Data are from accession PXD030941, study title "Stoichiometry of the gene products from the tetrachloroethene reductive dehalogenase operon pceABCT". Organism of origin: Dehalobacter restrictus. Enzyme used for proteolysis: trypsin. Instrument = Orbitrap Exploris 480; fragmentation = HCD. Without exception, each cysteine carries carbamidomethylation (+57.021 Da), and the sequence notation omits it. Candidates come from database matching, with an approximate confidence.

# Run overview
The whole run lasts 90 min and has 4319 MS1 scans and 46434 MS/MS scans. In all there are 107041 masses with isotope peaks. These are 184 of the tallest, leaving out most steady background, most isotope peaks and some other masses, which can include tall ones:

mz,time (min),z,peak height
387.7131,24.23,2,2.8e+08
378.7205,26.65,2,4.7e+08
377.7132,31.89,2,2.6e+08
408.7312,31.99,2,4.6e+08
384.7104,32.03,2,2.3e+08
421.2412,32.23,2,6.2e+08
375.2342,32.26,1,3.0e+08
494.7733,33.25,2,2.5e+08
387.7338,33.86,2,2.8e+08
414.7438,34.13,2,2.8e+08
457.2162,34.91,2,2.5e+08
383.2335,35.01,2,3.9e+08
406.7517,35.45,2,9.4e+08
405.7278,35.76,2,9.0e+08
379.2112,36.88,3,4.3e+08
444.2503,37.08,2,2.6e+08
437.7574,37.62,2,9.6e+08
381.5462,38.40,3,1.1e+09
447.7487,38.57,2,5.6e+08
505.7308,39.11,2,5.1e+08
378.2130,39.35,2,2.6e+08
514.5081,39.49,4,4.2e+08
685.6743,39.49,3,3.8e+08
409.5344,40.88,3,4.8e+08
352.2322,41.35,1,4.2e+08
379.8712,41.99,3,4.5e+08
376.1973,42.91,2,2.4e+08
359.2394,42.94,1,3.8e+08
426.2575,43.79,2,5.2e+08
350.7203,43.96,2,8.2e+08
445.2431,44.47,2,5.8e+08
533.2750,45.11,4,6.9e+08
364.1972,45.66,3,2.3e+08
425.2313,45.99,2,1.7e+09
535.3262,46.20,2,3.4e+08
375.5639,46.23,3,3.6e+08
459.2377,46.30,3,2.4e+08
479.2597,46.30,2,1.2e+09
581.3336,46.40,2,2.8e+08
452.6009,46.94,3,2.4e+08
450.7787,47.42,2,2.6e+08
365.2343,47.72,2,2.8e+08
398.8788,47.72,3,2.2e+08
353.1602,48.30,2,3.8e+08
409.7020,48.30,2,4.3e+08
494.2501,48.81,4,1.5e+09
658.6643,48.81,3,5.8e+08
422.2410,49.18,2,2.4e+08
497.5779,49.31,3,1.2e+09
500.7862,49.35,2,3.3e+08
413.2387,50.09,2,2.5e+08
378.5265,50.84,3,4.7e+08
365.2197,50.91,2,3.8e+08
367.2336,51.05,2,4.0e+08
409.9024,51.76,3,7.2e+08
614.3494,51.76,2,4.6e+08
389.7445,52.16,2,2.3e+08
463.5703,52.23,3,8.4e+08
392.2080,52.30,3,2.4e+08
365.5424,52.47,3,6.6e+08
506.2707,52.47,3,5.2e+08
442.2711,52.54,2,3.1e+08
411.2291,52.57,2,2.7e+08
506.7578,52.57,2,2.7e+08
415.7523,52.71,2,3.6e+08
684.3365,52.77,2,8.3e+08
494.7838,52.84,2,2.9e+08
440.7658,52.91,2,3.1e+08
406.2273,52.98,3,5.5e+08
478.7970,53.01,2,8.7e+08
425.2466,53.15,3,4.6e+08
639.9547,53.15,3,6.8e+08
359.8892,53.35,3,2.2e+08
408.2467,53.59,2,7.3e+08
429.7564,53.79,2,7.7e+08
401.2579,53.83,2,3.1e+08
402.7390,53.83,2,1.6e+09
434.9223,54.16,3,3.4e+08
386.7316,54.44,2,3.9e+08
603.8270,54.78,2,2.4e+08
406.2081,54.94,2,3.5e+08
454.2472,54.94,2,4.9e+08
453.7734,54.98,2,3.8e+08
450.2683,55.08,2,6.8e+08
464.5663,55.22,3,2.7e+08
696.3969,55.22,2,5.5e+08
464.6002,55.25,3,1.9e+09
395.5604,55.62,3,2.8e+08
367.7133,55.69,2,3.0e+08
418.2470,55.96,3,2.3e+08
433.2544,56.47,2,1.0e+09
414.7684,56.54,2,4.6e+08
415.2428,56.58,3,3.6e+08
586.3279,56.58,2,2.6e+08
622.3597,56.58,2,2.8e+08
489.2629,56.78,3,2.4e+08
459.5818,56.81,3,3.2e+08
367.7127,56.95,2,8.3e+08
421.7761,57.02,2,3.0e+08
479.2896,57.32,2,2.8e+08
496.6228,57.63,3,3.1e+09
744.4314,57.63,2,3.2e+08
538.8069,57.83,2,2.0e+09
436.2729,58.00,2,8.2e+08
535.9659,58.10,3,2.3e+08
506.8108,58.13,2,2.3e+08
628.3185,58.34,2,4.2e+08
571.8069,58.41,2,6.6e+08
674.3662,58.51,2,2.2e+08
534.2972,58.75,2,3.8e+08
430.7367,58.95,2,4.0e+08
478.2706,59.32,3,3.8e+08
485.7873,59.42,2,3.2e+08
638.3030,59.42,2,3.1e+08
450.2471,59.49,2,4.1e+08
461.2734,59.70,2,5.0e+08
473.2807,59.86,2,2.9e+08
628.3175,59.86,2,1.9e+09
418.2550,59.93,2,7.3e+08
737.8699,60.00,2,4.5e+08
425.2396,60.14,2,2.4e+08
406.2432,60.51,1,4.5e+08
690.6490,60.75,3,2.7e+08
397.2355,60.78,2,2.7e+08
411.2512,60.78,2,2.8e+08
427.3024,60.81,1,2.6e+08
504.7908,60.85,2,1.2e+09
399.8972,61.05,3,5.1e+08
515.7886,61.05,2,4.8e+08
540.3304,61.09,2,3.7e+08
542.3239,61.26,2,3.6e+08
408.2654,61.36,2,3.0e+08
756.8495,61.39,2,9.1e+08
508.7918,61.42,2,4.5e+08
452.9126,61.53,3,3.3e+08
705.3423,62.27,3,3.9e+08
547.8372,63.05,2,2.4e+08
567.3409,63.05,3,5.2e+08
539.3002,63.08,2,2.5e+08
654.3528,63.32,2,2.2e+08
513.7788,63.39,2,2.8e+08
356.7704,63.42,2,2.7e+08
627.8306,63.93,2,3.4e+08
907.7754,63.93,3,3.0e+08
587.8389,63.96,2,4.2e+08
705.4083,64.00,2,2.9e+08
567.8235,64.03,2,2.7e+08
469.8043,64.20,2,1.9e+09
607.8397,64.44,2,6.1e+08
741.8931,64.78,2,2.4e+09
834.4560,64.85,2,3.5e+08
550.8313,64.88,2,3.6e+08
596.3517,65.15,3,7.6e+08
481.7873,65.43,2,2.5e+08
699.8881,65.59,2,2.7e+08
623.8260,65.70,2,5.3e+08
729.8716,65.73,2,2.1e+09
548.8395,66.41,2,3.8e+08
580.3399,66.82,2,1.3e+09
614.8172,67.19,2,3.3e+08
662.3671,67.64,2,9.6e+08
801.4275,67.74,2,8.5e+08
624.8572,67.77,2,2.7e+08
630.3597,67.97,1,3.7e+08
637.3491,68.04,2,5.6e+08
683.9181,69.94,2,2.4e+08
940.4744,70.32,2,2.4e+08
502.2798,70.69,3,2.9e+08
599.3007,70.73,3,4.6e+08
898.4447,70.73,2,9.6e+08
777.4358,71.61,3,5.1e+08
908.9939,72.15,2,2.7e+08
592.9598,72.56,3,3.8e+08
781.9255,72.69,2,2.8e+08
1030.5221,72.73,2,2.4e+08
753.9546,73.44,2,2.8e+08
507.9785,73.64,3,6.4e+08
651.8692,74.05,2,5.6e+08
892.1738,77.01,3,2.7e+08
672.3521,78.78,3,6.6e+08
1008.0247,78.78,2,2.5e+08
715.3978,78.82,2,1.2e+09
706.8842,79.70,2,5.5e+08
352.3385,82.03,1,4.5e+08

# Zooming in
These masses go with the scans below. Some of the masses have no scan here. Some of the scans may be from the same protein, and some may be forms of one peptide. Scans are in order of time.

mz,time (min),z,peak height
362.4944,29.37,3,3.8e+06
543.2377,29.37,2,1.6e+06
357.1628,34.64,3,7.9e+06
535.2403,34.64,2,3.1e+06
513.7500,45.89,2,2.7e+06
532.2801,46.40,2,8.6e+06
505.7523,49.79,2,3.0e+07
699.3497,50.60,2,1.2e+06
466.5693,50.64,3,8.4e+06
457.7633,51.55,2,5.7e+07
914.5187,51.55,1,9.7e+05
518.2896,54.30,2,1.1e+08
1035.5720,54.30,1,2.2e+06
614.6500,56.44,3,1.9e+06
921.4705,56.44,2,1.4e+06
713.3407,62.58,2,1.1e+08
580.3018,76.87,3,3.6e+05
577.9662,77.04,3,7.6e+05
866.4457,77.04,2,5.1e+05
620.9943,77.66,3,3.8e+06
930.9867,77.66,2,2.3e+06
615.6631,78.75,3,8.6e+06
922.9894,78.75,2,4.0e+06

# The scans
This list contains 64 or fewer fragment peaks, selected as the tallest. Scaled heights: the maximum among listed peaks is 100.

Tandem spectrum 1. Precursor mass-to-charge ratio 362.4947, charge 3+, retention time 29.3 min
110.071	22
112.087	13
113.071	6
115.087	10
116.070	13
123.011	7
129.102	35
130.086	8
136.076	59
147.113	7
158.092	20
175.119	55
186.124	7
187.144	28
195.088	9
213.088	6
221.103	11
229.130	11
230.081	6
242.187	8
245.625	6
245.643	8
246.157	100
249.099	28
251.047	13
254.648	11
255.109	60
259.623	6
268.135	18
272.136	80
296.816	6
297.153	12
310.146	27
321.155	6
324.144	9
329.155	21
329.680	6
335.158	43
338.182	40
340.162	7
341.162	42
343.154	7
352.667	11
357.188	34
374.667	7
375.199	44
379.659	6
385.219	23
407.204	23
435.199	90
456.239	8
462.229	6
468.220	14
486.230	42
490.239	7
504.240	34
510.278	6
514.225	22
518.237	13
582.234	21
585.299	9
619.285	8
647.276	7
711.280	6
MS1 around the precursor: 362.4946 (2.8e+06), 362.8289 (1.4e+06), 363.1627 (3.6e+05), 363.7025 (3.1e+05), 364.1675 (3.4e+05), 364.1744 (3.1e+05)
Putative peptide: DRYM(+15.99)EEAR
Chance of being right: 99%
Source protein: ATPase (GQ588_05535, A0A857DIX7)
Fragment assignments:
y1: 175.119
y2: 246.157
y3: 375.199
y4: 504.240
b2: 272.136
b3: 435.199
b4: 582.234
b5: 711.280
y1-NH3: 158.092
y2-NH3: 229.130
y3-H2O: 357.188
y4-H2O: 486.230
b2-NH3: 255.109
b4-CH4SO: 518.237
b5-CH4SO: 647.276
a3: 407.204
precursor-CH4SO³⁺: 341.162
imm. R-NH3: 112.087
imm. Y: 136.076

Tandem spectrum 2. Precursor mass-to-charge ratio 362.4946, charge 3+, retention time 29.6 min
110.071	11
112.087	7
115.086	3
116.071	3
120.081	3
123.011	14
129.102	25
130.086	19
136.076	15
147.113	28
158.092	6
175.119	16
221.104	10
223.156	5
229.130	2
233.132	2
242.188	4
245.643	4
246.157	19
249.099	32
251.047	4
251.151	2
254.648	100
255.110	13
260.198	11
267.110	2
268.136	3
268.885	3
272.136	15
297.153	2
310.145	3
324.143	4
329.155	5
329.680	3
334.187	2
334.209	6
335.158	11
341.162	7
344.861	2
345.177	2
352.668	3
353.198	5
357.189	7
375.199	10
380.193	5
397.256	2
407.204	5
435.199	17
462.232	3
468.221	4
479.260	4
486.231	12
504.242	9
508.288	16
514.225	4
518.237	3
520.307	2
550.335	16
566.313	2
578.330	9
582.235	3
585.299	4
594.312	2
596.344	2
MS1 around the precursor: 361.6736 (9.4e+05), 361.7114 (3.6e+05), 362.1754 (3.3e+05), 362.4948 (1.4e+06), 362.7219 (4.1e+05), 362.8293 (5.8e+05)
The same precursor as scan 1 and at about the same time. Recurring here: that scan's b2, b3, b4, y1, y2, y3 and y4.
Putative peptide: DRYM(+15.99)EEAR
Chance of being right: 99%
Source protein: ATPase (GQ588_05535, A0A857DIX7)
Fragment assignments:
y1: 175.119
y2: 246.157
y3: 375.199
y4: 504.242
b2: 272.136
b3: 435.199
b4: 582.235
y1-NH3: 158.092
y2-NH3: 229.130
y3-H2O: 357.189
y4-H2O: 486.231
b2-NH3: 255.110
b4-CH4SO: 518.237
a3: 407.204
precursor-CH4SO³⁺: 341.162
imm. R-NH3: 112.087
imm. Y: 136.076

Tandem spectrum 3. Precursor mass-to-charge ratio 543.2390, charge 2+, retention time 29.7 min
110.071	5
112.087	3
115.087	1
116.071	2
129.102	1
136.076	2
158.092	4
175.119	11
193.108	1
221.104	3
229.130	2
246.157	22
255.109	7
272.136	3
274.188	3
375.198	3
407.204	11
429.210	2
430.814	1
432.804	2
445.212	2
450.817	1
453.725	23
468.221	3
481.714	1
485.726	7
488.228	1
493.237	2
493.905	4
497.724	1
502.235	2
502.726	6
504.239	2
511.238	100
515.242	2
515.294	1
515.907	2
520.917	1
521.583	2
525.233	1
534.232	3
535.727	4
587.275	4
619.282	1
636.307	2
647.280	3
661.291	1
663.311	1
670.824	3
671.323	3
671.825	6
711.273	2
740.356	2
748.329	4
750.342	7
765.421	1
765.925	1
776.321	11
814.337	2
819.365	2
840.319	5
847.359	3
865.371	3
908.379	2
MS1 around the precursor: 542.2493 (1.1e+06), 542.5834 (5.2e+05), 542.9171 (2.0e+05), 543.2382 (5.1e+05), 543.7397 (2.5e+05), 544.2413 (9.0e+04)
Same neutral mass as scan 1, at another charge and at about the same time. The peaks in common include that scan's b2, b5, y1, y2, y3 and y4.
Putative peptide: DRYM(+15.99)EEAR
Chance of being right: 99%
Source protein: ATPase (GQ588_05535, A0A857DIX7)
Fragment assignments:
y1: 175.119
y2: 246.157
y3: 375.198
y4: 504.239
y6: 814.337
y7²⁺: 485.726
b2: 272.136
b5: 711.273
b6: 840.319
y1-NH3: 158.092
y2-NH3: 229.130
y5-CH4SO: 587.275
y6-CH4SO: 750.342
y7-CH4SO²⁺: 453.725
b2-NH3: 255.109
b5-CH4SO: 647.280
b6-CH4SO: 776.321
b7-CH4SO: 847.359
a3: 407.204
precursor-CH4SO²⁺: 511.238
precursor-H2O²⁺: 534.232
imm. R-NH3: 112.087
imm. Y: 136.076

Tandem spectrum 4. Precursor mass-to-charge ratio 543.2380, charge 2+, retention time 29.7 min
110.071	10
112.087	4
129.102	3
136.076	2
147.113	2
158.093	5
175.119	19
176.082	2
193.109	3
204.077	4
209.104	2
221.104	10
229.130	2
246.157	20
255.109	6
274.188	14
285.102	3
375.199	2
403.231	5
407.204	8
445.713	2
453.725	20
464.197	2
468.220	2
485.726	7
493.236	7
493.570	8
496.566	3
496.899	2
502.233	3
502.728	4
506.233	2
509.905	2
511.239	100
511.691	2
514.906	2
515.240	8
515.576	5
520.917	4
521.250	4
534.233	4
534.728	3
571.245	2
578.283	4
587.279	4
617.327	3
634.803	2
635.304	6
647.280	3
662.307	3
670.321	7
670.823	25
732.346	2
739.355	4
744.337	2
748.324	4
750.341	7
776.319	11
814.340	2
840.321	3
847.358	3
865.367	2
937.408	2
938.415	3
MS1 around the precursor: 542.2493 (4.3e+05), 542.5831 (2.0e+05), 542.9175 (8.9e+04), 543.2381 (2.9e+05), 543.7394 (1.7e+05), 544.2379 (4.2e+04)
The same neutral mass as scan 2, at another charge and at about the same time. Shared peaks include that scan's y1, y2 and y3.
Putative peptide: DRYM(+15.99)EEAR
Chance of being right: 99%
Source protein: ATPase (GQ588_05535, A0A857DIX7)
Fragment assignments:
y1: 175.119
y2: 246.157
y3: 375.199
y6: 814.340
y7²⁺: 485.726
b6: 840.321
y1-NH3: 158.093
y2-NH3: 229.130
y5-CH4SO: 587.279
y6-CH4SO: 750.341
y7-CH4SO²⁺: 453.725
b2-NH3: 255.109
b5-CH4SO: 647.280
b6-CH4SO: 776.319
b7-CH4SO: 847.358
a3: 407.204
precursor-CH4SO²⁺: 511.239
precursor-H2O²⁺: 534.233
precursor-NH3²⁺: 534.728
imm. R-NH3: 112.087
imm. Y: 136.076

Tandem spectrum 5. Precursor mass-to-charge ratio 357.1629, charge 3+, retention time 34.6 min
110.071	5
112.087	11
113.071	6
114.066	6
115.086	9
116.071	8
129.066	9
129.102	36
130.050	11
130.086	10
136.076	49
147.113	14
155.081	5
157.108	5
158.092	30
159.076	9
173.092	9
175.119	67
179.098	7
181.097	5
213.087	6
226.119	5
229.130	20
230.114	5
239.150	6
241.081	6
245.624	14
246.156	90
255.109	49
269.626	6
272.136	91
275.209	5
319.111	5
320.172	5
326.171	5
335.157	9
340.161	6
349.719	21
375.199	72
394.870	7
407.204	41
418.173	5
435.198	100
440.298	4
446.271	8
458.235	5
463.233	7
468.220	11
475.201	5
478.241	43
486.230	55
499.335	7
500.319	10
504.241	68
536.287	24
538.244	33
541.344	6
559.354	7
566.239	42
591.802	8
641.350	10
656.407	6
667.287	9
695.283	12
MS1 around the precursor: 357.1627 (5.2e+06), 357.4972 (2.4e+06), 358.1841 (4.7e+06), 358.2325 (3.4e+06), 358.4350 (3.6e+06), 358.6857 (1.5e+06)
Relative to scan 4, the neutral mass is about 15.99 Da lighter. The peaks in common include scan 4's y1, y2 and y3.
Putative peptide: DRYMEEAR
Chance of being right: 99%
Source protein: ATPase (GQ588_05535, A0A857DIX7)
Fragment assignments:
y1: 175.119
y2: 246.156
y3: 375.199
y4: 504.241
b2: 272.136
b3: 435.198
b4: 566.239
b5: 695.283
y1-H2O: 157.108
y1-NH3: 158.092
y2-NH3: 229.130
y3-H2O²⁺: 179.098
y4-H2O: 486.230
b2-NH3: 255.109
b3-NH3: 418.173
a3: 407.204
a4: 538.244
a5: 667.287
RY internal: 320.172
imm. R-NH3: 112.087
imm. Y: 136.076

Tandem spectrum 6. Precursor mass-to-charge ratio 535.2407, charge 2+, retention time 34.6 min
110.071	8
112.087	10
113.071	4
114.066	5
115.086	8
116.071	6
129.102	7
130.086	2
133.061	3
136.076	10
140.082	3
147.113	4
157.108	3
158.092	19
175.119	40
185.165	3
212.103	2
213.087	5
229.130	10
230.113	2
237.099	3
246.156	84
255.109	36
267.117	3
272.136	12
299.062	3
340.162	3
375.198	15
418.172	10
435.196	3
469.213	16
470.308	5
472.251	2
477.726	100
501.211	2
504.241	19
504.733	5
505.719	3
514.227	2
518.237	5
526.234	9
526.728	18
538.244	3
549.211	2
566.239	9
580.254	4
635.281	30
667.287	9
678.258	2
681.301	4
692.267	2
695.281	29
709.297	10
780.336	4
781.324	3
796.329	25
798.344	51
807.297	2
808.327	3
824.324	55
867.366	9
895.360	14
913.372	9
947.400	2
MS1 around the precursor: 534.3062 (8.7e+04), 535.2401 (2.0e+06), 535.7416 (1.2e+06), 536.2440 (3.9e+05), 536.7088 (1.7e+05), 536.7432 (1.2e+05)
The same neutral mass as scan 5, in a different charge state and at about the same time. The peaks in common include scan 5's b2, b3, b4, b5, y1, y2, y3 and y4.
Putative peptide: DRYMEEAR
Chance of being right: 99%
Source protein: ATPase (GQ588_05535, A0A857DIX7)
Fragment assignments:
y1: 175.119
y2: 246.156
y3: 375.198
y4: 504.241
y5: 635.281
y6: 798.344
y7²⁺: 477.726
b2: 272.136
b3: 435.196
b4: 566.239
b5: 695.281
b6: 824.324
b7: 895.360
y1-H2O: 157.108
y1-NH3: 158.092
y2-NH3: 229.130
y6-H2O: 780.336
y6-NH3: 781.324
y7-NH3²⁺: 469.213
b2-NH3: 255.109
b3-NH3: 418.172
b4-NH3: 549.211
b5-NH3: 678.258
b6-NH3: 807.297
a4: 538.244
a5: 667.287
a6: 796.329
a7: 867.366
precursor-H2O²⁺: 526.234
precursor-NH3²⁺: 526.728
RYME internal: 580.254
imm. R-NH3: 112.087
imm. Y: 136.076

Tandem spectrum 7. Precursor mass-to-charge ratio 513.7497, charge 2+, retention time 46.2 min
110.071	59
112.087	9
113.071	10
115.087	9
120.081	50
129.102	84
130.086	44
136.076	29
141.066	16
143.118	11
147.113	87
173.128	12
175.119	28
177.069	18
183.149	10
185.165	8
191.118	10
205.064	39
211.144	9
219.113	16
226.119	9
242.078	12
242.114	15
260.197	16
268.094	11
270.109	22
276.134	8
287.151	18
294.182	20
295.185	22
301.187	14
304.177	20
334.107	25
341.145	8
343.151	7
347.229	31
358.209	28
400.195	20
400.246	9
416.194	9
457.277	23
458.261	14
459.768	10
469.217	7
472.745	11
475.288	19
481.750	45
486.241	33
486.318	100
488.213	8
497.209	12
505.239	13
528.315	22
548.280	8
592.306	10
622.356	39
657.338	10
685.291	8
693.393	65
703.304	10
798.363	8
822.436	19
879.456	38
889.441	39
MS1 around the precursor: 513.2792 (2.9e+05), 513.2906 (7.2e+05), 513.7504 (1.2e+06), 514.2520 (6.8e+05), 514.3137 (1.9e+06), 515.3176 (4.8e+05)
Putative peptide: M(+15.99)GEAFQSIK
Chance of being right: 99%
Source protein: ATPase (GQ588_05535, A0A857DIX7)
Fragment assignments:
y1: 147.113
y2: 260.197
y3: 347.229
y4: 475.288
y5: 622.356
y6: 693.393
y7: 822.436
y8: 879.456
b2: 205.064
b3: 334.107
y1-H2O: 129.102
y1-NH3: 130.086
y4-H2O: 457.277
y4-NH3: 458.261
b2-CH4SO: 141.066
b3-CH4SO: 270.109
b4-CH4SO: 341.145
b5-CH4SO: 488.213
b7-CH4SO: 703.304
a2: 177.069
precursor-CH4SO²⁺: 481.750
precursor-NH3²⁺: 505.239
imm. F: 120.081
Likely also present: EKPQEGEVIAVGPGK (3+, m/z 513.28): y3 301.187, y4 358.209, y6 528.315, b7 798.363

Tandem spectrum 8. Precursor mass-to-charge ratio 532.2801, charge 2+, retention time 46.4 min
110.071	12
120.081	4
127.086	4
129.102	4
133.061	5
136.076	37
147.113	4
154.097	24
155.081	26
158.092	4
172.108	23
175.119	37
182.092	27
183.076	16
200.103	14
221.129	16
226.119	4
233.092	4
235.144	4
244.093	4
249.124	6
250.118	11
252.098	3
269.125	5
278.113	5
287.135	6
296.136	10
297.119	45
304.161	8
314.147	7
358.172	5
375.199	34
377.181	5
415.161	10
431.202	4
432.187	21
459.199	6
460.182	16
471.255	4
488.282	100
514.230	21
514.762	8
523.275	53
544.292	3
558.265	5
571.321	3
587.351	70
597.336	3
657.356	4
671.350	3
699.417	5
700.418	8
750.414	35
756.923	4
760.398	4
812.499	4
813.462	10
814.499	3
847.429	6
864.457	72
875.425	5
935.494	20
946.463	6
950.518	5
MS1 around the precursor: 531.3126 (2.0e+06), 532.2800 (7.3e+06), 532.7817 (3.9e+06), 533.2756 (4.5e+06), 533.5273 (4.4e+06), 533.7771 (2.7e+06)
Putative peptide: QANYVLAER
Chance of being right: 99%
Source protein: ATPase (GQ588_05535, A0A857DIX7)
Fragment assignments:
y1: 175.119
y2: 304.161
y3: 375.199
y4: 488.282
y5: 587.351
y6: 750.414
y7: 864.457
y8: 935.494
b2: 200.103
b3: 314.147
b7: 760.398
y1-NH3: 158.092
y2-NH3: 287.135
y3-NH3: 358.172
y4-NH3: 471.255
y7-NH3: 847.429
b2-H2O: 182.092
b2-NH3: 183.076
b3-H2O: 296.136
b3-NH3: 297.119
b4-H2O: 459.199
b4-NH3: 460.182
b5-H2O: 558.265
b6-H2O: 671.350
a2: 172.108
precursor-H2O²⁺: 523.275
NY-CO internal: 250.118
NY internal: 278.113
NYV internal: 377.181
imm. Y: 136.076

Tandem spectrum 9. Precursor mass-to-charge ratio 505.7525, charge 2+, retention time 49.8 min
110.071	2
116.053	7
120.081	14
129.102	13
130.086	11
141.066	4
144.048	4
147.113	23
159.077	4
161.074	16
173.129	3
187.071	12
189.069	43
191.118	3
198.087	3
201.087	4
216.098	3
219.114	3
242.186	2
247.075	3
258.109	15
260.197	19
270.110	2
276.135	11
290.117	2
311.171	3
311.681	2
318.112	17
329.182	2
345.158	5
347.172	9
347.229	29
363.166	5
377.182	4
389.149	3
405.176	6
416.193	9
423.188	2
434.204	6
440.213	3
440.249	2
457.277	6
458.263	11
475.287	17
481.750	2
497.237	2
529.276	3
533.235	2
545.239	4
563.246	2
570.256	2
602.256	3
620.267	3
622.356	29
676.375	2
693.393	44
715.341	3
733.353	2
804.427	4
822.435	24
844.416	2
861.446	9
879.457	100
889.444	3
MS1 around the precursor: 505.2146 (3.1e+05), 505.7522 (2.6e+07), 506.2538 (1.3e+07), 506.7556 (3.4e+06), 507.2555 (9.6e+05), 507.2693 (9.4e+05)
Compared with scan 7, this peptide measures about 15.99 Da lighter. Shared peaks include that scan's y1, y2, y3, y4, y5, y6, y7 and y8. Shifted by that mass: that scan's b2 to 189.069, b3 to 318.112.
Putative peptide: MGEAFQSIK
Chance of being right: 99%
Source protein: ATPase (GQ588_05535, A0A857DIX7)
Fragment assignments:
y1: 147.113
y2: 260.197
y3: 347.229
y4: 475.287
y5: 622.356
y5²⁺: 311.681
y6: 693.393
y7: 822.435
y8: 879.457
b2: 189.069
b3: 318.112
b4: 389.149
y1-H2O: 129.102
y1-NH3: 130.086
y2-H2O: 242.186
y4-H2O: 457.277
y4-NH3: 458.263
y7-H2O: 804.427
y8-H2O: 861.446
a2: 161.074
a3: 290.117
precursor-NH3²⁺: 497.237
GE-CO internal: 159.077
GE internal: 187.071
AF-CO internal: 191.118
QS-H2O internal: 198.087
EA internal: 201.087
QS internal: 216.098
AF internal: 219.114
GEA internal: 258.109
FQ internal: 276.135
QSI-H2O internal: 311.171
QSI internal: 329.182
FQS-H2O internal: 345.158
AFQ internal: 347.172
FQS internal: 363.166
GEAF internal: 405.176
AFQS internal: 434.204
imm. F: 120.081

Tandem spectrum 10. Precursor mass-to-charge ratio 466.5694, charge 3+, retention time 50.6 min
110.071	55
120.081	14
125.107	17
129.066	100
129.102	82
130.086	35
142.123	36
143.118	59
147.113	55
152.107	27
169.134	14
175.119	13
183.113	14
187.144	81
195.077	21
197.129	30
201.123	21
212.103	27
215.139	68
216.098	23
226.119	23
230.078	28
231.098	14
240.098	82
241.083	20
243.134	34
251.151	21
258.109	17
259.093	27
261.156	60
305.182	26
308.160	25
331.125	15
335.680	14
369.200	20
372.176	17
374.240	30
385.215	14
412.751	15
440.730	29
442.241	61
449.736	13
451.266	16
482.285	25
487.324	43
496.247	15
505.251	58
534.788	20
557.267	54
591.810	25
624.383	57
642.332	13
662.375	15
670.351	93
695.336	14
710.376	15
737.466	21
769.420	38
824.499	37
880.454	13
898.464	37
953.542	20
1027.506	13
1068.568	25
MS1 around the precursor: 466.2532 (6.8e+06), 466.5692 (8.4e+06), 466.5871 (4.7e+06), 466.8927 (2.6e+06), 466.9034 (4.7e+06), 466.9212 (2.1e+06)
Putative peptide: EQLEEVLDHGTK
Chance of being right: 99%
Source protein: ATPase (GQ588_05535, A0A857DIX7)
Fragment assignments:
y1: 147.113
y3: 305.182
y4: 442.241
y5: 557.267
y6: 670.351
y6²⁺: 335.680
y7: 769.420
y7²⁺: 385.215
y8: 898.464
y8²⁺: 449.736
y9: 1027.506
b2: 258.109
y1-H2O: 129.102
y1-NH3: 130.086
y8-H2O: 880.454
y8-H2O²⁺: 440.730
y9-H2O²⁺: 505.251
b2-H2O: 240.098
b2-NH3: 241.083
LEE internal: 372.176
imm. H: 110.071

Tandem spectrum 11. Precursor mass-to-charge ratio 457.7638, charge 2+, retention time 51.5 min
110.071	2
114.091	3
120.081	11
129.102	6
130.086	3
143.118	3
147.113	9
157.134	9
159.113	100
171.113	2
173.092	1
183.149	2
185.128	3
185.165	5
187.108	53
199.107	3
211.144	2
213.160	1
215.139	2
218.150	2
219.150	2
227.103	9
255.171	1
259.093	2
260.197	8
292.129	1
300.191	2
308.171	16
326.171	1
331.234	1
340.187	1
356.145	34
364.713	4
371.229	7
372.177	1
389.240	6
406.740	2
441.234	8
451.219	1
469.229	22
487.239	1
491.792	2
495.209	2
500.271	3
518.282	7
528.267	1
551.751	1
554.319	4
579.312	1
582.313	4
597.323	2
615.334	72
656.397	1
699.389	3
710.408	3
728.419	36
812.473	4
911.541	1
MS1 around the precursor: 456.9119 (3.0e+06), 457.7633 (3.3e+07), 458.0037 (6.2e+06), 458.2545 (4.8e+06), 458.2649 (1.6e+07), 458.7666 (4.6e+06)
Putative peptide: SVLPEEIK
Chance of being right: 98%
Source protein: ATPase (GQ588_05535, A0A857DIX7)
Fragment assignments:
y1: 147.113
y2: 260.197
y3: 389.240
y4: 518.282
y5: 615.334
y5²⁺: 308.171
y6: 728.419
y6²⁺: 364.713
b2: 187.108
b3: 300.191
y1-H2O: 129.102
y1-NH3: 130.086
y3-H2O: 371.229
y4-H2O: 500.271
y5-H2O: 597.323
y6-H2O: 710.408
a2: 159.113
LP-CO internal: 183.149
VL-CO internal: 185.165
PE-CO internal: 199.107
LP internal: 211.144
VL internal: 213.160
PE internal: 227.103
EE internal: 259.093
LPE internal: 340.187
PEE internal: 356.145
EEI internal: 372.177
LPEE internal: 469.229

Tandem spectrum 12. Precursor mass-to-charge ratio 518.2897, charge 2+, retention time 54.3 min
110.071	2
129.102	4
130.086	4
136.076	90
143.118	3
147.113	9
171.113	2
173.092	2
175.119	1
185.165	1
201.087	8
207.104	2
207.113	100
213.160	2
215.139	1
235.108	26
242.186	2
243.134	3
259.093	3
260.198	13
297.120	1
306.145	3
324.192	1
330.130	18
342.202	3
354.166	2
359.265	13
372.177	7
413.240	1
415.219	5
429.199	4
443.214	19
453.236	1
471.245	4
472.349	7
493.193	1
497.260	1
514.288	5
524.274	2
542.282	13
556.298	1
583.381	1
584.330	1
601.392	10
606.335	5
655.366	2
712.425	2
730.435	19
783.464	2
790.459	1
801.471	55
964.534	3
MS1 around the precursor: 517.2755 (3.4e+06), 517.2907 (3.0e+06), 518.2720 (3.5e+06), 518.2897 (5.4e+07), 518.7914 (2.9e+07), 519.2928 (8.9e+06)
Putative peptide: AYAEEIVLK
Chance of being right: 99%
Source protein: ATPase (GQ588_05535, A0A857DIX7)
Fragment assignments:
y1: 147.113
y2: 260.198
y3: 359.265
y4: 472.349
y5: 601.392
y6: 730.435
y7: 801.471
y8: 964.534
b2: 235.108
b3: 306.145
y1-H2O: 129.102
y1-NH3: 130.086
y2-H2O: 242.186
y5-H2O: 583.381
y6-H2O: 712.425
y7-H2O: 783.464
a2: 207.113
AE-CO internal: 173.092
IV-CO internal: 185.165
AE internal: 201.087
IV internal: 213.160
EI-CO internal: 215.139
EI internal: 243.134
EE internal: 259.093
EIV-H2O internal: 324.192
AEE internal: 330.130
EIV internal: 342.202
EEI-H2O internal: 354.166
EEI internal: 372.177
AEEI internal: 443.214
EEIV internal: 471.245
YAEE internal: 493.193
imm. Y: 136.076

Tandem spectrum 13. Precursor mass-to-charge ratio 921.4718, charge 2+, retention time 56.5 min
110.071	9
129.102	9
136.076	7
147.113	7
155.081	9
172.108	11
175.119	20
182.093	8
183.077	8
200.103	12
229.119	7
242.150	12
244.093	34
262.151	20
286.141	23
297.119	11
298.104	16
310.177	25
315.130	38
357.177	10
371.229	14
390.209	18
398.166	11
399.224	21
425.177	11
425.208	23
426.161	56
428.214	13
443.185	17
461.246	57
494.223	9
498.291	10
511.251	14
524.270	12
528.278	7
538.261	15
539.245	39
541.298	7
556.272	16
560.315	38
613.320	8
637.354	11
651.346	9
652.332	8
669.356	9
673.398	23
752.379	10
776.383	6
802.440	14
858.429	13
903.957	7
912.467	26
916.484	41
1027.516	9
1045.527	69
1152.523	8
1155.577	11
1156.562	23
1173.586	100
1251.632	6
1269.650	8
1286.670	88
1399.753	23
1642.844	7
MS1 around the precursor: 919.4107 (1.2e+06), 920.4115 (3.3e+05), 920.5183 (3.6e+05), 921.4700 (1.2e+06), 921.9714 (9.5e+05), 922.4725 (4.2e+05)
Putative peptide: QADQLLQENEIVAQSR
Chance of being right: 99%
Source protein: ATPase (GQ588_05535, A0A857DIX7)
Fragment assignments:
y1: 175.119
y2: 262.151
y3: 390.209
y4: 461.246
y5: 560.315
y6: 673.398
y7: 802.440
y8: 916.484
y9: 1045.527
y10: 1173.586
y11: 1286.670
y12: 1399.753
y14: 1642.844
b2: 200.103
b3: 315.130
b4: 443.185
b5: 556.272
b6: 669.356
y9-H2O: 1027.516
y10-H2O: 1155.577
y10-NH3: 1156.562
y11-NH3: 1269.650
b2-H2O: 182.093
b2-NH3: 183.077
b3-H2O: 297.119
b3-NH3: 298.104
b4-H2O: 425.177
b4-NH3: 426.161
b5-H2O: 538.261
b5-NH3: 539.245
b6-H2O: 651.346
b6-NH3: 652.332
b10-NH3: 1152.523
a2: 172.108
a5: 528.278
precursor-H2O²⁺: 912.467
QL internal: 242.150
DQ internal: 244.093
DQL internal: 357.177
ADQL internal: 428.214

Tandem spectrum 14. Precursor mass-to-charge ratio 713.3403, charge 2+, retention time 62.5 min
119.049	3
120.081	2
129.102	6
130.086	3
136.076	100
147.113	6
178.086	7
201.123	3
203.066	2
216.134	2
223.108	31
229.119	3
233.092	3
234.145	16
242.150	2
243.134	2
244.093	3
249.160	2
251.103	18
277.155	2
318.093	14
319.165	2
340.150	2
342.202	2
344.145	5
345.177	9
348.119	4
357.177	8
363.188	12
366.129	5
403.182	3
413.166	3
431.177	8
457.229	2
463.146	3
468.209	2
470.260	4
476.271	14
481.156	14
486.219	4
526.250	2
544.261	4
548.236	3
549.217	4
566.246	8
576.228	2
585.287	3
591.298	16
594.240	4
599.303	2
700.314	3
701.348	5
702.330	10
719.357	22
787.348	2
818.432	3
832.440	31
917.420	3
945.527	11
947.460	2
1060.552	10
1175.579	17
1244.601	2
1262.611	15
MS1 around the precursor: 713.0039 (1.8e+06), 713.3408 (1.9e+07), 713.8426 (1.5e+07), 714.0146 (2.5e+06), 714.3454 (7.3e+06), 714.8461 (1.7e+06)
Putative peptide: YSDDLLQDIESK
Chance of being right: 99%
Source protein: ATPase (GQ588_05535, A0A857DIX7)
Fragment assignments:
y1: 147.113
y2: 234.145
y3: 363.188
y4: 476.271
y5: 591.298
y6: 719.357
y7: 832.440
y8: 945.527
y9: 1060.552
y10: 1175.579
y11: 1262.611
b2: 251.103
b3: 366.129
b4: 481.156
b5: 594.240
y1-H2O: 129.102
y1-NH3: 130.086
y2-H2O: 216.134
y3-H2O: 345.177
y6-H2O: 701.348
y6-NH3: 702.330
y11-H2O: 1244.601
b2-H2O: 233.092
b3-H2O: 348.119
b4-H2O: 463.146
b5-H2O: 576.228
a2: 223.108
a5: 566.246
DL-CO internal: 201.123
SD internal: 203.066
DL internal: 229.119
LQ internal: 242.150
IE internal: 243.134
QD internal: 244.093
SDD internal: 318.093
DLL internal: 342.202
DDL internal: 344.145
LQD internal: 357.177
SDDL internal: 431.177
DDLL internal: 457.229
DLLQ internal: 470.260
QDIE internal: 486.219
imm. Y: 136.076

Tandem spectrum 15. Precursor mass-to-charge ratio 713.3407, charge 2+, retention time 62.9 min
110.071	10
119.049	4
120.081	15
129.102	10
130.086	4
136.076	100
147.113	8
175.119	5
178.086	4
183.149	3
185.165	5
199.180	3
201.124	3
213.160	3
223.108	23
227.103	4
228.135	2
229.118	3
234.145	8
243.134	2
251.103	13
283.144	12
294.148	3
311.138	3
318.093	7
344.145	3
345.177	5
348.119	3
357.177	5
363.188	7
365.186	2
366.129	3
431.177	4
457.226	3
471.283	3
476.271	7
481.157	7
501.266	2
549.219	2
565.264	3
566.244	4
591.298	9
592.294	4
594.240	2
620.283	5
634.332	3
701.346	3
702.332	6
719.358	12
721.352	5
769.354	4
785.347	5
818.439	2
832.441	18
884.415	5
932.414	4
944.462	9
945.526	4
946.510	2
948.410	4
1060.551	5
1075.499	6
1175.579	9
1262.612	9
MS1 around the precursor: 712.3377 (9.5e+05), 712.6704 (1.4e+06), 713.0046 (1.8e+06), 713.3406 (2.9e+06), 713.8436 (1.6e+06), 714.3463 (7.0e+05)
The same precursor as scan 14 and at about the same time. Shared peaks include scan 14's y4, y5, y6, y7, y8, y9, y10 and y11.
Putative peptide: YSDDLLQDIESK
Chance of being right: 99%
Source protein: ATPase (GQ588_05535, A0A857DIX7)
Fragment assignments:
y1: 147.113
y2: 234.145
y3: 363.188
y4: 476.271
y5: 591.298
y6: 719.358
y7: 832.441
y8: 945.526
y9: 1060.551
y10: 1175.579
y11: 1262.612
b2: 251.103
b3: 366.129
b4: 481.157
b5: 594.240
y1-H2O: 129.102
y1-NH3: 130.086
y3-H2O: 345.177
y6-H2O: 701.346
y6-NH3: 702.332
b3-H2O: 348.119
a2: 223.108
a5: 566.244
DL-CO internal: 201.124
DL internal: 229.118
IE internal: 243.134
SDD internal: 318.093
DDL internal: 344.145
LQD internal: 357.177
SDDL internal: 431.177
DDLL internal: 457.226
imm. Y: 136.076
Likely also present: YFATHPINM(+15.99)IYGYAEAMK (3+, m/z 712.67): b2 311.138, b5 620.283, y7 769.354, y8 932.414, b8 944.462

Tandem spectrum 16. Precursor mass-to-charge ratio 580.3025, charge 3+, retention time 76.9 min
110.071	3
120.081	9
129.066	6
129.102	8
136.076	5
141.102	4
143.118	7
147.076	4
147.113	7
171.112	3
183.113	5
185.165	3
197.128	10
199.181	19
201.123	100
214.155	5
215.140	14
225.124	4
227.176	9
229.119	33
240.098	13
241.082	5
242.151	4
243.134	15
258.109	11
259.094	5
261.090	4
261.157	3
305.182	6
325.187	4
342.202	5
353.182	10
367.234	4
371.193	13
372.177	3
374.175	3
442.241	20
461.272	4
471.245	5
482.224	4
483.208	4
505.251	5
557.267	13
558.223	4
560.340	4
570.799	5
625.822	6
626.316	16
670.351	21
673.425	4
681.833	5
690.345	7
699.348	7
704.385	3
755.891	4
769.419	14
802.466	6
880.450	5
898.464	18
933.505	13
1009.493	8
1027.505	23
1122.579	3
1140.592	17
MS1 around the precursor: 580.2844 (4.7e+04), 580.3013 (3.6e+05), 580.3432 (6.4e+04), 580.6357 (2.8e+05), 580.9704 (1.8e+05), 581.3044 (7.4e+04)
Against scan 10, the neutral mass is about 341.20 Da heavier. Shared peaks include that scan's y1, y3, y4, y5, y6, y7, y8 and y9.
Putative peptide: DLIEQLEEVLDHGTK
Chance of being right: 99%
Source protein: ATPase (GQ588_05535, A0A857DIX7)
Fragment assignments:
y1: 147.113
y3: 305.182
y4: 442.241
y5: 557.267
y6: 670.351
y7: 769.419
y8: 898.464
y9: 1027.505
y10: 1140.592
y10²⁺: 570.799
y12²⁺: 699.348
y13²⁺: 755.891
b2: 229.119
b3: 342.202
b4: 471.245
y1-H2O: 129.102
y8-H2O: 880.450
y9-H2O: 1009.493
y9-H2O²⁺: 505.251
y10-H2O: 1122.579
y11-H2O²⁺: 625.822
y11-NH3²⁺: 626.316
y12-H2O²⁺: 690.345
a2: 201.123
LI-CO internal: 199.181
QL-CO internal: 214.155
IE-CO internal: 215.140
IE-H2O internal: 225.124
LI internal: 227.176
EQ-H2O internal: 240.098
EE-H2O internal: 241.082
QL internal: 242.151
IE internal: 243.134
EQ internal: 258.109
EE internal: 259.094
IEQ-H2O internal: 353.182
IEQ internal: 371.193
LEE internal: 372.177
imm. H: 110.071

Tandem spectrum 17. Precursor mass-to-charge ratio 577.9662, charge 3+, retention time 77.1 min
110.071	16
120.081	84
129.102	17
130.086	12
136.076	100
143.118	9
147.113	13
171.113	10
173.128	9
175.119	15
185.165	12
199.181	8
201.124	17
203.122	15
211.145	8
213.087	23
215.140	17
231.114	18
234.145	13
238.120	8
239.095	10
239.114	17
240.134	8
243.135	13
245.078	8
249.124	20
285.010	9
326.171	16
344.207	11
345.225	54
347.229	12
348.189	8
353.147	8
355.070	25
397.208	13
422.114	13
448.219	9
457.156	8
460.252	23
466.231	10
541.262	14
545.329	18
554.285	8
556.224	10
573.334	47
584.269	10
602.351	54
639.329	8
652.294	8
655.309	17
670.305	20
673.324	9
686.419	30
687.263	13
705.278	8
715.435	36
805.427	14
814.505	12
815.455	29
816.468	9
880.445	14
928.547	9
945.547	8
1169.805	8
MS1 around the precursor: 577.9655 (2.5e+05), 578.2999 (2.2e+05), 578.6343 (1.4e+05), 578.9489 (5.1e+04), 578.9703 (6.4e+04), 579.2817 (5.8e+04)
Putative peptide: MVDEETVLEILDGIR
Chance of being right: 99%
Source protein: ATPase (GQ588_05535, A0A857DIX7)
Fragment assignments:
y1: 175.119
y3: 345.225
y4: 460.252
y5: 573.334
y6: 686.419
y7: 815.455
y8: 928.547
b2: 231.114
b6: 705.278
b6-H2O: 687.263
a2: 203.122

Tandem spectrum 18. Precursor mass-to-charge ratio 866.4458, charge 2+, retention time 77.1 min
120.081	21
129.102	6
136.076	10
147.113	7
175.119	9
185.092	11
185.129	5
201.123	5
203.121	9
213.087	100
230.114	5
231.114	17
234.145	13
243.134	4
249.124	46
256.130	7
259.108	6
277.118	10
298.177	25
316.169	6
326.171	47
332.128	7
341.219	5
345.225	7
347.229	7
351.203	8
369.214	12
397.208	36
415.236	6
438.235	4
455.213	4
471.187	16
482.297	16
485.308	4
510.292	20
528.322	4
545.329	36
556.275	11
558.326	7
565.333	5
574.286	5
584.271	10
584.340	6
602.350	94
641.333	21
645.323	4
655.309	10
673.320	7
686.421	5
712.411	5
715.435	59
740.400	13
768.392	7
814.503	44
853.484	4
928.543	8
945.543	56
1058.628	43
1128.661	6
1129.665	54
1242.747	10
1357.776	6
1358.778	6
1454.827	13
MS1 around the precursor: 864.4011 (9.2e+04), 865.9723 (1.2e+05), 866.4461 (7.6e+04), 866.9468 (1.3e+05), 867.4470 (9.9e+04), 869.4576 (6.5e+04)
The same neutral mass as scan 17, at another charge and at about the same time. Recurring here: scan 17's b2, y1, y3, y6 and y8.
Putative peptide: MVDEETVLEILDGIR
Chance of being right: 50%
Source protein: ATPase (GQ588_05535, A0A857DIX7), if the peptide is right
Fragment assignments:
y1: 175.119
y3: 345.225
y6: 686.421
y8: 928.543
y10: 1128.661
b2: 231.114
a2: 203.121

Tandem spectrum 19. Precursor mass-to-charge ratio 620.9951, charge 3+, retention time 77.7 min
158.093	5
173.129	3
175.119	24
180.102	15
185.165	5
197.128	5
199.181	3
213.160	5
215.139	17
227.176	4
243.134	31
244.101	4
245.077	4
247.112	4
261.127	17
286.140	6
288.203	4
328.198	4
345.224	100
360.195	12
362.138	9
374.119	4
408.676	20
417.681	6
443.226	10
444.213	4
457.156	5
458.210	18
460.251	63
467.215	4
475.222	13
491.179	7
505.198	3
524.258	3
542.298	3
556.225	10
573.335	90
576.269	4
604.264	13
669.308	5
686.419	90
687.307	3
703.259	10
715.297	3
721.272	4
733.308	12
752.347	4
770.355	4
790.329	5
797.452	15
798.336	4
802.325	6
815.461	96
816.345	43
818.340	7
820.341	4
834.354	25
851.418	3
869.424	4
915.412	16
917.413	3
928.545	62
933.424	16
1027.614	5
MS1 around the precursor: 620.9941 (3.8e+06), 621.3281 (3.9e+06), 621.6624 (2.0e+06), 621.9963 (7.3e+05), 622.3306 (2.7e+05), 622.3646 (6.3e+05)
Against scan 17, the neutral mass is about 129.09 Da heavier. Shared peaks include scan 17's y1, y3, y4, y5, y6, y7 and y8. Shifted by that mass: that scan's b2 to 360.195 (b3 here), b6 to 834.354 (b7 here).
Putative peptide: IM(+15.99)VDEETVLEILDGIR
Chance of being right: 99%
Source protein: ATPase (GQ588_05535, A0A857DIX7)
Fragment assignments:
y1: 175.119
y2: 288.203
y3: 345.224
y4: 460.251
y5: 573.335
y6: 686.419
y7: 815.461
y8: 928.545
y9: 1027.614
b2: 261.127
b3: 360.195
b4: 475.222
b5: 604.264
b6: 733.308
b7: 834.354
b8: 933.424
y1-NH3: 158.093
y3-NH3: 328.198
y4-NH3: 443.226
y7-H2O: 797.452
b2-CH4SO: 197.128
b6-CH4SO: 669.308
b6-H2O: 715.297
b7-CH4SO: 770.355
b7-H2O: 816.345
b8-CH4SO: 869.424
b8-H2O: 915.412
a5: 576.269
VL-CO internal: 185.165
IL-CO internal: 199.181
VL internal: 213.160
LE-CO internal: 215.139
IL internal: 227.176
LE internal: 243.134
DE internal: 245.077
M(+15.99)V internal: 247.112
LDG internal: 286.140
M(+15.99)VD internal: 362.138
DEE internal: 374.119
M(+15.99)VDE internal: 491.179

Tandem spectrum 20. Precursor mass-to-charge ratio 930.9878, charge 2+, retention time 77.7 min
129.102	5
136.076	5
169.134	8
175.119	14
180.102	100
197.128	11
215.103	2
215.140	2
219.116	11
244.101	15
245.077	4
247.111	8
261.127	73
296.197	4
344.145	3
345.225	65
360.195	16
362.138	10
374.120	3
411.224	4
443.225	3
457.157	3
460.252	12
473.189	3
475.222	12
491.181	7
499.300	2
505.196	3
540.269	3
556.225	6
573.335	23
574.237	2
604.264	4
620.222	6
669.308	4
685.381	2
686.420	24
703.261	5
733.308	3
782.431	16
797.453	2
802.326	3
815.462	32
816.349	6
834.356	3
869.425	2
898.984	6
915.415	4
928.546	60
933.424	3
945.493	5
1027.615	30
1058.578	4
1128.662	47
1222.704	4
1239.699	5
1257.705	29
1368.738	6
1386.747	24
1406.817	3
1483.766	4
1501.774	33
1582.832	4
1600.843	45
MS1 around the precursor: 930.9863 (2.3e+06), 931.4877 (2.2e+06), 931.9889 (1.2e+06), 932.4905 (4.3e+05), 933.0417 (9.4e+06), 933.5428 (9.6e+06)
Same neutral mass as scan 19, in a different charge state and at about the same time. Recurring here: scan 19's y1, y3, y4, y5, y6, y7, y8 and y9.
Putative peptide: IM(+15.99)VDEETVLEILDGIR
Chance of being right: 99%
Source protein: ATPase (GQ588_05535, A0A857DIX7)
Fragment assignments:
y1: 175.119
y3: 345.225
y4: 460.252
y5: 573.335
y6: 686.420
y7: 815.462
y8: 928.546
y9: 1027.615
y10: 1128.662
y11: 1257.705
y12: 1386.747
y13: 1501.774
y14: 1600.843
b2: 261.127
b3: 360.195
b4: 475.222
b5: 604.264
b6: 733.308
b7: 834.356
b8: 933.424
y4-NH3: 443.225
y7-H2O: 797.453
y11-H2O: 1239.699
y12-H2O: 1368.738
y13-H2O: 1483.766
y14-H2O: 1582.832
b2-CH4SO: 197.128
b3-CH4SO: 296.197
b4-CH4SO: 411.224
b5-CH4SO: 540.269
b6-CH4SO: 669.308
b7-H2O: 816.349
b8-CH4SO: 869.425
b8-H2O: 915.415
precursor-CH4SO²⁺: 898.984
VD internal: 215.103
M(+15.99)V-CO internal: 219.116
DE internal: 245.077
M(+15.99)V internal: 247.111
VDE internal: 344.145
M(+15.99)VD internal: 362.138
DEE internal: 374.120
VDEE internal: 473.189
M(+15.99)VDE internal: 491.181

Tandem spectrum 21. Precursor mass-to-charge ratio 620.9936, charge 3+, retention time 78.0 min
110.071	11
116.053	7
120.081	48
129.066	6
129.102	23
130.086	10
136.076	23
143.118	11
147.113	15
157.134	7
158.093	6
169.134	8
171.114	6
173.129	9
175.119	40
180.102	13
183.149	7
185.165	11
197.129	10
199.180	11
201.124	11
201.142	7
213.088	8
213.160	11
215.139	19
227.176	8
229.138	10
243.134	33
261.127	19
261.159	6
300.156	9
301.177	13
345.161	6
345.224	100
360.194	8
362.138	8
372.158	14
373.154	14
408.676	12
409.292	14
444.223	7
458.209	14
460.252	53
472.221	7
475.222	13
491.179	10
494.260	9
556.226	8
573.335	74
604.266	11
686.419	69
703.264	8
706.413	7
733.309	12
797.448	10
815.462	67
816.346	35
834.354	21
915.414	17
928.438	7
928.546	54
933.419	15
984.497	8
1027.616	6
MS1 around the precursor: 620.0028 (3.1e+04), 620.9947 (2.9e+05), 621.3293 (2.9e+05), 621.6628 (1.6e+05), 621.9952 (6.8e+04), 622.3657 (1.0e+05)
The same neutral mass as scan 20, at another charge and at about the same time. The peaks in common include that scan's y1, y3, y4, y5, y6, y7, y8 and y9.
Putative peptide: IM(+15.99)VDEETVLEILDGIR
Chance of being right: 99%
Source protein: ATPase (GQ588_05535, A0A857DIX7)
Fragment assignments:
y1: 175.119
y3: 345.224
y4: 460.252
y5: 573.335
y6: 686.419
y7: 815.462
y8: 928.546
y9: 1027.616
b2: 261.127
b3: 360.194
b4: 475.222
b5: 604.266
b6: 733.309
b7: 834.354
b8: 933.419
y1-NH3: 158.093
y7-H2O: 797.448
b2-CH4SO: 197.129
b7-H2O: 816.346
b8-H2O: 915.414
GI-CO internal: 143.118
GI internal: 171.114
TV-CO internal: 173.129
VL-CO internal: 185.165
IL-CO internal: 199.180
TV internal: 201.124
VL internal: 213.160
LE-CO internal: 215.139
IL internal: 227.176
LE internal: 243.134
M(+15.99)VD internal: 362.138
M(+15.99)VDE internal: 491.179

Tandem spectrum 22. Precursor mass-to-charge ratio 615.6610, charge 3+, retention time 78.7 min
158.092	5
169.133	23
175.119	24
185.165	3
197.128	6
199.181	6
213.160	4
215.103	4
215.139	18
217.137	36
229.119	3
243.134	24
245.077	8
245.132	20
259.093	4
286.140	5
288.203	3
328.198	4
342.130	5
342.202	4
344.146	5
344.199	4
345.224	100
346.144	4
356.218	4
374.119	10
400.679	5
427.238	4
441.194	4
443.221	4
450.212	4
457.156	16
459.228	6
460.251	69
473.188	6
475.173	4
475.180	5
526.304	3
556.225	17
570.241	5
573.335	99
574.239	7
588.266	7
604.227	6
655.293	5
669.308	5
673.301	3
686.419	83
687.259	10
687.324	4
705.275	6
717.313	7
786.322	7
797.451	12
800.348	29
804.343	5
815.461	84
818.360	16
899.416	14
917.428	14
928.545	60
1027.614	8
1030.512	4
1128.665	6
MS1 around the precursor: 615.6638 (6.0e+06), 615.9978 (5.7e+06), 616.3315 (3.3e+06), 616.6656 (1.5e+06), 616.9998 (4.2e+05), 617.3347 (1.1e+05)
Compared with scan 21, the neutral mass is about 16.00 Da lighter. The peaks in common include that scan's y1, y3, y4, y5, y6, y7, y8 and y9. Shifted by that mass: that scan's b2 to 245.132, b3 to 344.199, b4 to 459.228, b5 to 588.266, b6 to 717.313.
Putative peptide: IMVDEETVLEILDGIR
Chance of being right: 99%
Source protein: ATPase (GQ588_05535, A0A857DIX7)
Fragment assignments:
y1: 175.119
y2: 288.203
y3: 345.224
y4: 460.251
y5: 573.335
y6: 686.419
y7: 815.461
y8: 928.545
y9: 1027.614
y10: 1128.665
b2: 245.132
b3: 344.199
b4: 459.228
b5: 588.266
b6: 717.313
b7: 818.360
b8: 917.428
b9: 1030.512
y1-NH3: 158.092
y3-NH3: 328.198
y4-NH3: 443.221
y7-H2O: 797.451
b7-H2O: 800.348
b8-H2O: 899.416
a2: 217.137
VL-CO internal: 185.165
VL internal: 213.160
VD internal: 215.103
LE-CO internal: 215.139
LD internal: 229.119
LE internal: 243.134
DE internal: 245.077
EE internal: 259.093
LDG internal: 286.140
VLE internal: 342.202
VDE internal: 344.146
MVD internal: 346.144
LEI internal: 356.218
DEE internal: 374.119
VDEE internal: 473.188

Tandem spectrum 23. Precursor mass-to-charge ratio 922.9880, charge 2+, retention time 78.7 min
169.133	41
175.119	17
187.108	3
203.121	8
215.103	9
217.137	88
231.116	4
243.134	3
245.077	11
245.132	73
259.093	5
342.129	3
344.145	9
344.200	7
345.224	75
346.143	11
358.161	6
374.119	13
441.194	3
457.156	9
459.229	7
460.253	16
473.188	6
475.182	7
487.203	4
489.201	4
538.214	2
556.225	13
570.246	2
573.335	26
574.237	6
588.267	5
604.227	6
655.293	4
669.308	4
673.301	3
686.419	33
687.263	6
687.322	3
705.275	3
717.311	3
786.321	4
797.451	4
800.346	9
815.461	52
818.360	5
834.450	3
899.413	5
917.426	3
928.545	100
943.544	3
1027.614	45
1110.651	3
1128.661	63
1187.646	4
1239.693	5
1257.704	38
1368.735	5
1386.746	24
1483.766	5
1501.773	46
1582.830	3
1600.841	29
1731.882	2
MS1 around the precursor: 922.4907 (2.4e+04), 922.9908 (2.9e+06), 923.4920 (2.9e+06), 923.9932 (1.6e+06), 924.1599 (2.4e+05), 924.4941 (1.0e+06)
Same neutral mass as scan 22, at another charge and at about the same time. The peaks in common include scan 22's y3, y4, y5, y6, y7, y8, y9 and y10.
Putative peptide: IMVDEETVLEILDGIR
Chance of being right: 99%
Source protein: ATPase (GQ588_05535, A0A857DIX7)
Fragment assignments:
y1: 175.119
y3: 345.224
y4: 460.253
y5: 573.335
y6: 686.419
y7: 815.461
y8: 928.545
y9: 1027.614
y10: 1128.661
y11: 1257.704
y12: 1386.746
y13: 1501.773
y14: 1600.841
y15: 1731.882
b2: 245.132
b3: 344.200
b4: 459.229
b5: 588.267
b6: 717.311
b7: 818.360
b8: 917.426
y7-H2O: 797.451
y10-H2O: 1110.651
y11-H2O: 1239.693
y12-H2O: 1368.735
y13-H2O: 1483.766
y14-H2O: 1582.830
b7-H2O: 800.346
b8-H2O: 899.413
a2: 217.137
VD-CO internal: 187.108
MV-CO internal: 203.121
VD internal: 215.103
MV internal: 231.116
LE internal: 243.134
DE internal: 245.077
EE internal: 259.093
VDE internal: 344.145
MVD internal: 346.143
DEE internal: 374.119
VDEE internal: 473.188
MVDE internal: 475.182

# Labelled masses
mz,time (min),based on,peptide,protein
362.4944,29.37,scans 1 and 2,DRYM(+15.99)EEAR,ATPase (A0A857DIX7)
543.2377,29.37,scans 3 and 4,DRYM(+15.99)EEAR,ATPase (A0A857DIX7)
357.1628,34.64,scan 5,DRYMEEAR,ATPase (A0A857DIX7)
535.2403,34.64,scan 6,DRYMEEAR,ATPase (A0A857DIX7)
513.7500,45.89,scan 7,M(+15.99)GEAFQSIK,ATPase (A0A857DIX7)
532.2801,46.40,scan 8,QANYVLAER,ATPase (A0A857DIX7)
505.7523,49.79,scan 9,MGEAFQSIK,ATPase (A0A857DIX7)
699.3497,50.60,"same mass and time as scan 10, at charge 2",EQLEEVLDHGTK,ATPase (A0A857DIX7)
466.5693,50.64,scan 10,EQLEEVLDHGTK,ATPase (A0A857DIX7)
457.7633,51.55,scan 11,SVLPEEIK,ATPase (A0A857DIX7)
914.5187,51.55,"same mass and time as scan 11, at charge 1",SVLPEEIK,ATPase (A0A857DIX7)
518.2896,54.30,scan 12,AYAEEIVLK,ATPase (A0A857DIX7)
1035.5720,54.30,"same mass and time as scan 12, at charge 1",AYAEEIVLK,ATPase (A0A857DIX7)
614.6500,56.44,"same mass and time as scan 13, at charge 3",QADQLLQENEIVAQSR,ATPase (A0A857DIX7)
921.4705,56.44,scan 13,QADQLLQENEIVAQSR,ATPase (A0A857DIX7)
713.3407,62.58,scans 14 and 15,YSDDLLQDIESK,ATPase (A0A857DIX7)
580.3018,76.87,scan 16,DLIEQLEEVLDHGTK,ATPase (A0A857DIX7)
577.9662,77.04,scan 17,MVDEETVLEILDGIR,ATPase (A0A857DIX7)
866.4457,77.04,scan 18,MVDEETVLEILDGIR (uncertain),"ATPase (A0A857DIX7), if the peptide is right"
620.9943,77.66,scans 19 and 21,IM(+15.99)VDEETVLEILDGIR,ATPase (A0A857DIX7)
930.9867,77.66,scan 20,IM(+15.99)VDEETVLEILDGIR,ATPase (A0A857DIX7)
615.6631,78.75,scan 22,IMVDEETVLEILDGIR,ATPase (A0A857DIX7)
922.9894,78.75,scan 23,IMVDEETVLEILDGIR,ATPase (A0A857DIX7)

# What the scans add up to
- Scans 1, 2, 3, 4, 5, 6, 7, 8, 9, 10, 11, 12, 13, 14, 15, 16, 17, 19, 20, 21, 22 and 23: 11 peptides of ATPase (GQ588_05535, A0A857DIX7). These scans cover residues 7-21, 28-68, 81-105 and 120-140 of its 162 residues. Scan 18 may belong here too.